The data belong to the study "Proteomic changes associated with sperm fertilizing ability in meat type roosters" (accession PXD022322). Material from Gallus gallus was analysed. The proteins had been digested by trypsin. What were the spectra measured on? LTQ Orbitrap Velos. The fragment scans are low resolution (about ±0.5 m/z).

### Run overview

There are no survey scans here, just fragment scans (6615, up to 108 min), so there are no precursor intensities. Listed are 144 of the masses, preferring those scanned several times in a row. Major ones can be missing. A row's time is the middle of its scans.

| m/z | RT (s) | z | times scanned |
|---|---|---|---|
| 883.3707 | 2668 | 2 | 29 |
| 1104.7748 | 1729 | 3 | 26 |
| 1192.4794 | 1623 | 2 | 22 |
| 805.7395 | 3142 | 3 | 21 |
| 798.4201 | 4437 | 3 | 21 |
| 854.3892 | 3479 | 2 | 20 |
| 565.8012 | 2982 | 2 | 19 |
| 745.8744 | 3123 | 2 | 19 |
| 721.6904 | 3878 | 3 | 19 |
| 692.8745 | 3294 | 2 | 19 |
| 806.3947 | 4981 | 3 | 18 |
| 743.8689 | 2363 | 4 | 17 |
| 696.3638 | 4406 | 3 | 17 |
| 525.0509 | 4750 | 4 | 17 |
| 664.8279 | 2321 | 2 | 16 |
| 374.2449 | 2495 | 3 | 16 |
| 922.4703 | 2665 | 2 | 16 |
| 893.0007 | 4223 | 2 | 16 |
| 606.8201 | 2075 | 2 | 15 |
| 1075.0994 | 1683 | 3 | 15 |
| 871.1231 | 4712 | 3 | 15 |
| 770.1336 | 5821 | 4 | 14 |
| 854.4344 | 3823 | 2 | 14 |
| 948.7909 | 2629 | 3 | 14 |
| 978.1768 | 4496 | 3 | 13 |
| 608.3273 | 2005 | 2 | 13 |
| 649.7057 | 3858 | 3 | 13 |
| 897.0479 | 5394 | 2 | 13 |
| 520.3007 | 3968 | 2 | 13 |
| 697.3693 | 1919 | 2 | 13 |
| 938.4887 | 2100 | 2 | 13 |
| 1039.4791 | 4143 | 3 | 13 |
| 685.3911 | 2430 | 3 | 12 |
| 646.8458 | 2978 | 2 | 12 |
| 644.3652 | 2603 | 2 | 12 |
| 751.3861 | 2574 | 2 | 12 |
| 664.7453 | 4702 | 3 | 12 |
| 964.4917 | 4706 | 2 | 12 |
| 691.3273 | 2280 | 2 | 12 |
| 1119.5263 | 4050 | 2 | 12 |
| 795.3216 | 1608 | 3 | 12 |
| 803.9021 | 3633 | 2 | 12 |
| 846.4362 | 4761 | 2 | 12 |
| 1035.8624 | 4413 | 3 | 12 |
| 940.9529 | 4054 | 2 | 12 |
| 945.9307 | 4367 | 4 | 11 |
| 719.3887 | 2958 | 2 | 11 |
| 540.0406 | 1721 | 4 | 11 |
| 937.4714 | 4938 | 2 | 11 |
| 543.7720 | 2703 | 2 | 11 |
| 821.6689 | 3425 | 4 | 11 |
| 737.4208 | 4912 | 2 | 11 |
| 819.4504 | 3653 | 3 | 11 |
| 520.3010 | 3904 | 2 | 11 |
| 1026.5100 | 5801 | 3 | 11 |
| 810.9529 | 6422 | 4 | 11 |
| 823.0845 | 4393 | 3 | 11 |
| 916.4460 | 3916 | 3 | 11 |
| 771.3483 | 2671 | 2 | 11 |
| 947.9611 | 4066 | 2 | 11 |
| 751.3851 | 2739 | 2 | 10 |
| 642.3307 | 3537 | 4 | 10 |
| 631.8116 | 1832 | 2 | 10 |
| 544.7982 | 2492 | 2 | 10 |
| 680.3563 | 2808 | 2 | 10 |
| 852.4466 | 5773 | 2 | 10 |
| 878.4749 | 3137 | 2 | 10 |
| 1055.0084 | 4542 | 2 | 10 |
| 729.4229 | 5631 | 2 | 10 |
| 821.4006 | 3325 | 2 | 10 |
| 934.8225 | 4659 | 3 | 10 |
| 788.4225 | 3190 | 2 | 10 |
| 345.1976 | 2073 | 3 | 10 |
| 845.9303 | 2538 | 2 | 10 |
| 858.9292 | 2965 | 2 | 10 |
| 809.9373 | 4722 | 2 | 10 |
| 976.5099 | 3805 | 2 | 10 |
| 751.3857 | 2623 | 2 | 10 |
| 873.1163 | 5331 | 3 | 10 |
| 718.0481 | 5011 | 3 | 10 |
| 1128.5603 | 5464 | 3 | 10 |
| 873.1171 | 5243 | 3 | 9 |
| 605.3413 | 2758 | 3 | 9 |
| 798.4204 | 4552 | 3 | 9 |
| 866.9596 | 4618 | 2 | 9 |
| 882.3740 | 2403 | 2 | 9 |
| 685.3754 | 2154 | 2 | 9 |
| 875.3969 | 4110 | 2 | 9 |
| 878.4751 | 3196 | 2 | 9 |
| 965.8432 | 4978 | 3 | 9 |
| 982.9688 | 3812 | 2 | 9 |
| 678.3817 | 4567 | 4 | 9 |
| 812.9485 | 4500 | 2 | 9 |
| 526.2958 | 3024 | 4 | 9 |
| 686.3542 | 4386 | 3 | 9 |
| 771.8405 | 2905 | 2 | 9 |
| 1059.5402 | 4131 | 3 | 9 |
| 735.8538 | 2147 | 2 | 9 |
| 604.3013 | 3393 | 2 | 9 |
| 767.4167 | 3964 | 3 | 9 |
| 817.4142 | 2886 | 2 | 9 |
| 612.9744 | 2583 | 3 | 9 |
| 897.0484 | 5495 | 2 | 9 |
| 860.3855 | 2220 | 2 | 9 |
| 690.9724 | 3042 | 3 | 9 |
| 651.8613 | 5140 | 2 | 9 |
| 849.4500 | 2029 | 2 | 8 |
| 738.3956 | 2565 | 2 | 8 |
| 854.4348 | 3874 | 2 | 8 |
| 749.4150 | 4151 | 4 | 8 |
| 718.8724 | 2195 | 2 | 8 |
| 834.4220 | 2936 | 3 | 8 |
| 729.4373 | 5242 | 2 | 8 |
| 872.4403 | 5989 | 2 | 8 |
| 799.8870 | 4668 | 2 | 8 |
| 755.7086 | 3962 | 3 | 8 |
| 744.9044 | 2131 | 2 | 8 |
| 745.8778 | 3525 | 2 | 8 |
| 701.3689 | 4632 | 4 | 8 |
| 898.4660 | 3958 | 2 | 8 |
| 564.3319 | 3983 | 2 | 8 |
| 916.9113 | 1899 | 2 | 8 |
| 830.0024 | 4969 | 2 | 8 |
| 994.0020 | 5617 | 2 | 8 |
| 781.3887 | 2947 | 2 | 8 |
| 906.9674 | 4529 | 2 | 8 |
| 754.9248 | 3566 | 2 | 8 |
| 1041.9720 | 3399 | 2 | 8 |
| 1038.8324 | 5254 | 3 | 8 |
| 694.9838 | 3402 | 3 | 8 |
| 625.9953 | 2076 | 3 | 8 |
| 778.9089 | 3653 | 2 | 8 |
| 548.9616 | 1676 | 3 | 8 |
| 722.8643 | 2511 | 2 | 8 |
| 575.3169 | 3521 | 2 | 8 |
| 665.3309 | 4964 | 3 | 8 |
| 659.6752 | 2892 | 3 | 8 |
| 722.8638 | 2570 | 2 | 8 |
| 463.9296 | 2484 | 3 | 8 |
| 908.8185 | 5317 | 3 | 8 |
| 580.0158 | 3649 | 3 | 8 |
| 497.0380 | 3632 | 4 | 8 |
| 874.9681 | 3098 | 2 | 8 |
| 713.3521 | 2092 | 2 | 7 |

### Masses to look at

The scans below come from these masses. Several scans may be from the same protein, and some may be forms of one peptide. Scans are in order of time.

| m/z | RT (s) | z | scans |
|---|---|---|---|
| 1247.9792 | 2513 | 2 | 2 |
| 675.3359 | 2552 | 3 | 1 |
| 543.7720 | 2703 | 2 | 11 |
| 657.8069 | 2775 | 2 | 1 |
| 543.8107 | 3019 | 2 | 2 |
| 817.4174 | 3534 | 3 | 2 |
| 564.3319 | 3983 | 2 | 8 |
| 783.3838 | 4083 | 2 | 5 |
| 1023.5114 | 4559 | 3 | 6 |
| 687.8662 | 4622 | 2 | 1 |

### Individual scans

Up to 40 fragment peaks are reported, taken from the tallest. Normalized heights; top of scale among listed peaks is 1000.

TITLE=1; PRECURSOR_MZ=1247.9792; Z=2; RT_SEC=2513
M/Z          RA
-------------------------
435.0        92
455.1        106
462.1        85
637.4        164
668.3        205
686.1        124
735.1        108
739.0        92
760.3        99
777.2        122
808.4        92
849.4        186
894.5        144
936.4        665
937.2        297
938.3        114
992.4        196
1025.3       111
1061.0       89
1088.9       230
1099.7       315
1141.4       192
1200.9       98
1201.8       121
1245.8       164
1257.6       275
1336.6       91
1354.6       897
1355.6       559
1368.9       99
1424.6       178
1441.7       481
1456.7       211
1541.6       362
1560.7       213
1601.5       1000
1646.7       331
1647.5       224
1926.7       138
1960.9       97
Candidates:
#1 SC[Carbamidomethyl]AGC[Carbamidomethyl]C[Carbamidomethyl]VVC[Carbamidomethyl]SPGTYSPDSAGSC[Carbamidomethyl]R, 90%
From: Zona pellucida-binding protein 2 (ZPBP2, Q6PVW7)
Assigned peaks: y6 637.4; y8 849.4; y9 936.4; y10 1099.7; y12 1257.6; y13 1354.6; y14 1441.7; y15 1601.5; y20^2 1088.9; b8 894.5; b10 1141.4; b15 1646.7; y13-H2O 1336.6; y14-NH3 1424.6; b7-H2O 777.2; b14-H2O 1541.6; a6 668.3; y13 isotope 1355.6

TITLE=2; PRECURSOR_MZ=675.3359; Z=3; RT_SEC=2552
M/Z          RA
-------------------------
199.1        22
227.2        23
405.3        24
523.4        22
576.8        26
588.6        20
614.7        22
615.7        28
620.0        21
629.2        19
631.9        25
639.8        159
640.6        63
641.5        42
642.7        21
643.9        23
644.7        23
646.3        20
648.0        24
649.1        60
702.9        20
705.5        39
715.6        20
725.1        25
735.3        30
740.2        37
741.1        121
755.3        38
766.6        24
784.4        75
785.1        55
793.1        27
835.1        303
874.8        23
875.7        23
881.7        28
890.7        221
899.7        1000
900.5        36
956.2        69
Candidates:
#1 IIETSAQEEVDVRDTYR, 99%
From: Zona pellucida-binding protein 2 (ZPBP2, Q6PVW7)
Assigned peaks: y6^2 405.3; y9^2 576.8; y11^2 705.5; y12^2 741.1; y14^2 835.1; y15^2 899.7; y16^2 956.2; b2 227.2; y15-H2O^2 890.7; a2 199.1

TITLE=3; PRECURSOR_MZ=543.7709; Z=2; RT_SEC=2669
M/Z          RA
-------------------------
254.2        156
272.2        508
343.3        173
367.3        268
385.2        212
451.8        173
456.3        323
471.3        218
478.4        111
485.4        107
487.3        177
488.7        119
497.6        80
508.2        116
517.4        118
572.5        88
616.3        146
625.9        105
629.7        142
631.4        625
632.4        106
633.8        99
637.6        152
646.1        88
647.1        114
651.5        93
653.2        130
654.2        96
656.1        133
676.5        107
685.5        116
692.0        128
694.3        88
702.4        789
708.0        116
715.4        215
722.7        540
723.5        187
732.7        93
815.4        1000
Candidates:
#1 GGQGAGSGSGVPR, 45%
From: Uncharacterized protein (A0A8V0ZGD1), if the peptide is right
Assigned peaks: y2 272.2; b11 815.4; y2-H2O 254.2; y6 or b8 572.5

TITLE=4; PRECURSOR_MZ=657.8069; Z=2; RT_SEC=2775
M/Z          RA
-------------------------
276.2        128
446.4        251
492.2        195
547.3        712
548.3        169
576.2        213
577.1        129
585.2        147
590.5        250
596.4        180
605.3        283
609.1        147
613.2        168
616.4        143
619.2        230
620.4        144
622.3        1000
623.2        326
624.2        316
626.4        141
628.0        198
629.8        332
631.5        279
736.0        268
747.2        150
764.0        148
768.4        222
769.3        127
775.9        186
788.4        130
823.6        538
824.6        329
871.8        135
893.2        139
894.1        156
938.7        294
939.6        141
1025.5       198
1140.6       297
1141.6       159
Candidates:
#1 SSDSDYLTAVEK, 99%
From: Beta-galactosidase (GLB1, A0A8V0Z0Z6)
Assigned peaks: y2 276.2; y4 446.4; y5 547.3; y7 823.6; y8 938.7; y9 1025.5; y10 1140.6; b5 492.2; b7 768.4; y5 isotope 548.3; b7 isotope 769.3; y7 isotope 824.6; y8 isotope 939.6; y10 isotope 1141.6

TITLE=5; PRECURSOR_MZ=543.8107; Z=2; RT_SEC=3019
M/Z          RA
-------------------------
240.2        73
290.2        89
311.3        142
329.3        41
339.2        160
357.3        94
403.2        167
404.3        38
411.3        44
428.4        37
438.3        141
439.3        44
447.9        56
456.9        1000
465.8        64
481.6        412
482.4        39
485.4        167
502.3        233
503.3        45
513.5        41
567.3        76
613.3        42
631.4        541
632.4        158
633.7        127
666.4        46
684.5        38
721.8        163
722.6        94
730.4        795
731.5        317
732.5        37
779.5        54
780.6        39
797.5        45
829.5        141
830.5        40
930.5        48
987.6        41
Candidates:
#1 VGTVVEVLDR, 99%
From: Beta-galactosidase (GLB1, A0A8V0Z0Z6)
Assigned peaks: y2 290.2; y3 403.2; y4 502.3; y5 631.4; y6 730.4; y7 829.5; y8 930.5; y8^2 465.8; y9 987.6; b4 357.3; b7 684.5; b8 797.5; y5-H2O 613.3; y8-H2O^2 456.9; b3-H2O 240.2; b4-H2O 339.2; b5-H2O 438.3; b6-H2O 567.3; b7-H2O 666.4; b8-H2O 779.5; a4 329.3; a5 428.4; y9-H2O^2 or y4-NH3 485.4; y3 isotope 404.3; b5-H2O isotope 439.3; y4 isotope 503.3; y5 isotope 632.4; y6 isotope 731.5; y7 isotope 830.5

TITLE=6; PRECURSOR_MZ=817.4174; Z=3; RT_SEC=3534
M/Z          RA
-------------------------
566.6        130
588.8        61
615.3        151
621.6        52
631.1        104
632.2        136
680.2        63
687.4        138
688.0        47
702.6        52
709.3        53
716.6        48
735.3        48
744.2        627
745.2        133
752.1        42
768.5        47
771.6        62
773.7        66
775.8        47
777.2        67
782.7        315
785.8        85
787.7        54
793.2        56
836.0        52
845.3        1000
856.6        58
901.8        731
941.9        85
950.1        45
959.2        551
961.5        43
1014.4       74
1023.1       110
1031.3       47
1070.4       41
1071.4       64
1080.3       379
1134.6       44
Candidates:
#1 QYNQDISDLNQPVLISQYRR, 90%
From: Piwi-like protein 1 (PIWIL1, A6N7Y9)
Assigned peaks: y5 709.3; y9^2 566.6; y11^2 687.4; y12^2 744.2; y14^2 845.3; y15^2 901.8; y16^2 959.2; y17^2 1023.1; y18^2 1080.3; b5-NH3 632.2

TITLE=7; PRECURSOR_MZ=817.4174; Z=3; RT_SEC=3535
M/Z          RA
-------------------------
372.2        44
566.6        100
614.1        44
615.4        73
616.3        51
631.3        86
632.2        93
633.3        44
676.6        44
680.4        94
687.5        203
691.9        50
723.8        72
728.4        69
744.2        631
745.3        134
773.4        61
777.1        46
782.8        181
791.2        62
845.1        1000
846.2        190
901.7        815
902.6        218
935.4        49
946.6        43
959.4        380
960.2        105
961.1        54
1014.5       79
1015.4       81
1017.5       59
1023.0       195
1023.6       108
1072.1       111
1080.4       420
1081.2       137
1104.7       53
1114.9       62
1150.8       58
Same precursor as scan 6 and at about the same time. The peaks in common include that scan's y9^2, y11^2, y12^2, y14^2, y15^2, y16^2, y17^2 and y18^2.
Candidates:
#1 QYNQDISDLNQPVLISQYRR, 90%
From: Piwi-like protein 1 (PIWIL1, A6N7Y9)
Assigned peaks: y7 935.4; y9^2 566.6; y11^2 687.5; y12^2 744.2; y14^2 845.1; y15^2 901.7; y16^2 959.4; y17^2 1023.0; y18^2 1080.4; y8-NH3 1017.5; b5-H2O 631.3; b5-NH3 632.2; b5-NH3 isotope 633.3

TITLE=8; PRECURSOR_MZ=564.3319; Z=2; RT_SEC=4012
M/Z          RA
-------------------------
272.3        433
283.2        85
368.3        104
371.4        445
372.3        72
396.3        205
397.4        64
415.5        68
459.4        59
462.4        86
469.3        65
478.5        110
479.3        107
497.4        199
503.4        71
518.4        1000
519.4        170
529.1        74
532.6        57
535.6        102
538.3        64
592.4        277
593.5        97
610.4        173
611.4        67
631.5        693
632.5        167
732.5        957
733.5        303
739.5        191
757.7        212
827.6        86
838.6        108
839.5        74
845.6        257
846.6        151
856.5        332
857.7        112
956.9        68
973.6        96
Candidates:
#1 GPQLTLFVPR, 99%
From: Beta-galactosidase (GLB1, A0A8V0Z0Z6)
Assigned peaks: y2 272.3; y3 371.4; y4 518.4; y5 631.5; y6 732.5; y7 845.6; y8 973.6; b3 283.2; b4 396.3; b5 497.4; b6 610.4; b8 856.5; y7-H2O 827.6; y8-H2O^2 478.5; b6-H2O 592.4; b7-H2O 739.5; b8-H2O 838.6; a4 368.3; a5 469.3; y3 isotope 372.3; b4 isotope 397.4; y4 isotope 519.4; b6-H2O isotope 593.5; b6 isotope 611.4; y5 isotope 632.5; y6 isotope 733.5; y7 isotope 846.6; b8 isotope 857.7

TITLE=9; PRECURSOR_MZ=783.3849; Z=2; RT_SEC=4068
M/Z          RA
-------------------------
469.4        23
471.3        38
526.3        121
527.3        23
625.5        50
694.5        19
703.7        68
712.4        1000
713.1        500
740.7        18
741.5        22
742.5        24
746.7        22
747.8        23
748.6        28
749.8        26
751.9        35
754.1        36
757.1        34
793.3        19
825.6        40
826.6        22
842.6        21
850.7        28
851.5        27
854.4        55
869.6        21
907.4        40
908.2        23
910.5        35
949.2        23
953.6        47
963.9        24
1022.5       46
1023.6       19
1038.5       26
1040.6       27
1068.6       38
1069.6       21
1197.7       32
Candidates:
#1 AAPEEDQISVGFFR, 99%
From: Zona pellucida-binding protein 2 (ZPBP2, Q6PVW7)
Assigned peaks: y3 469.4; y4 526.3; y5 625.5; y6 712.4; y7 825.6; y8 953.6; y9 1068.6; y10 1197.7; b7 741.5; b8 854.4; b10 1040.6; y6-H2O 694.5; b10-H2O 1022.5; y4 isotope 527.3; y7 isotope 826.6

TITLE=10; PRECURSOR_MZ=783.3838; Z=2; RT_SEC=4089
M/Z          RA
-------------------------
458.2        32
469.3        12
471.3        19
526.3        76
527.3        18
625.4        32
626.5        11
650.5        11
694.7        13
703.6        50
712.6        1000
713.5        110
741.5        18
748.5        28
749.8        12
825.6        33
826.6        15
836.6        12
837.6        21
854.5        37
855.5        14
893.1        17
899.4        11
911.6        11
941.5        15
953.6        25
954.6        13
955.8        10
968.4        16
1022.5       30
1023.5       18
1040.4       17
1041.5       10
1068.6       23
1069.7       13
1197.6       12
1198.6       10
Same precursor as scan 9 and at about the same time. The peaks in common include that scan's b8, y3, y4, y5, y7, y8 and y9.
Candidates:
#1 AAPEEDQISVGFFR, 99%
From: Zona pellucida-binding protein 2 (ZPBP2, Q6PVW7)
Assigned peaks: y3 469.3; y4 526.3; y5 625.4; y7 825.6; y8 953.6; y9 1068.6; b8 854.5; y12-H2O^2 703.6; b8-NH3 837.6; b10-H2O 1022.5; y12^2 or y6 712.6; y4 isotope 527.3; y5 isotope 626.5; y7 isotope 826.6; b8 isotope 855.5; y8 isotope 954.6; y9 isotope 1069.7

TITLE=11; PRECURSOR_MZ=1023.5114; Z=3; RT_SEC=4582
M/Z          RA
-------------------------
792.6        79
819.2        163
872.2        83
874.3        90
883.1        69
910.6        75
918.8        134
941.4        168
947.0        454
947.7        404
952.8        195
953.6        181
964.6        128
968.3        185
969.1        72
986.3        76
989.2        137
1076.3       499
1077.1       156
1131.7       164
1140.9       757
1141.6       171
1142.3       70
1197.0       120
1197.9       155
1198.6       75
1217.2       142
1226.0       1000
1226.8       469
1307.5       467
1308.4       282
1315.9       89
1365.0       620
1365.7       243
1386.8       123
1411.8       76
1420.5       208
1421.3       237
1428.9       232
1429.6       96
Candidates:
#1 LVQDYGLESEVAQHLASTYGDKAFEVAK, 99%
From: Glycerol-3-phosphate dehydrogenase (GPD2, F1NCA2)
Assigned peaks: y7 792.6; y9 964.6; y12 1315.9; y13 1386.8; y15^2 819.2; y16^2 883.1; y17^2 918.8; y18^2 968.3; y20^2 1076.3; y21^2 1140.9; y22^2 1197.0; y23^2 1226.0; y24^2 1307.5; y25^2 1365.0; y26^2 1428.9; y21-H2O^2 1131.7

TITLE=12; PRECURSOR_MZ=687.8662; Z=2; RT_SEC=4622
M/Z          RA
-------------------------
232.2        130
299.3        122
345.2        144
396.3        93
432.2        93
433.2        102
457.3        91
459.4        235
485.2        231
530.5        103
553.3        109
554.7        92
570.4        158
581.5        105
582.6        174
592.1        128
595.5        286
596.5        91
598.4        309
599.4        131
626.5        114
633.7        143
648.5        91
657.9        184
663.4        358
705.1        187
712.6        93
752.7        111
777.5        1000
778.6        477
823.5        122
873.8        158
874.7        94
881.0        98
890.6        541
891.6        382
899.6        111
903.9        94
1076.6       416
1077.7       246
Candidates:
#1 GQIWINGFNLGR, 50%
#2 GQLWINGFNLGR, 50%
Mass alone cannot separate the I and L versions.
From: Beta-galactosidase (GLB1, A0A8V0Z0Z6)
Assigned peaks, taking the likeliest candidate: y2 232.2; y3 345.2; y4 459.4; y6 663.4; y7 777.5; y8 890.6; y9 1076.6; y10^2 595.5; b3 299.3; b4 485.2; b5 598.4; b5-NH3 581.5; b8-NH3 899.6; a4 457.3; a5 570.4; b5 isotope 599.4; y7 isotope 778.6; y8 isotope 891.6; y9 isotope 1077.7

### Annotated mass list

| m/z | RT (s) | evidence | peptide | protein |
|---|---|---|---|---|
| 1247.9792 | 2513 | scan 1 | SC[Carbamidomethyl]AGC[Carbamidomethyl]C[Carbamidomethyl]VVC[Carbamidomethyl]SPGTYSPDSAGSC[Carbamidomethyl]R | ZPBP2 |
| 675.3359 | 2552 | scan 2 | IIETSAQEEVDVRDTYR | ZPBP2 |
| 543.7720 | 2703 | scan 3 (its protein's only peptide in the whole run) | GGQGAGSGSGVPR (only a guess) | Uncharacterized protein (A0A8V0ZGD1), if the peptide is right (rests on one peptide) |
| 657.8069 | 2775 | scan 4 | SSDSDYLTAVEK | GLB1 |
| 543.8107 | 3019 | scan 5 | VGTVVEVLDR | GLB1 |
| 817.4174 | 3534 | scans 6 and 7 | QYNQDISDLNQPVLISQYRR | PIWIL1 |
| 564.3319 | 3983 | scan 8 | GPQLTLFVPR | GLB1 |
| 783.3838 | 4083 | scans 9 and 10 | AAPEEDQISVGFFR | ZPBP2 |
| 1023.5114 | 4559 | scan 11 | LVQDYGLESEVAQHLASTYGDKAFEVAK | GPD2 |
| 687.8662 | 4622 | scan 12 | GQIWINGFNLGR (I or L uncertain) | GLB1 |

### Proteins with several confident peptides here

- Scans 1, 2, 9 and 10: 3 peptides of Zona pellucida-binding protein 2 (ZPBP2, Q6PVW7). These scans cover residues 38-51, 138-154 and 314-336 of its 352 residues.
- Scans 4, 5, 8 and 12: 4 peptides of Beta-galactosidase (GLB1, A0A8V0Z0Z6). These scans cover residues 142-153, 375-384, 565-576 and 582-591 of its 650 residues.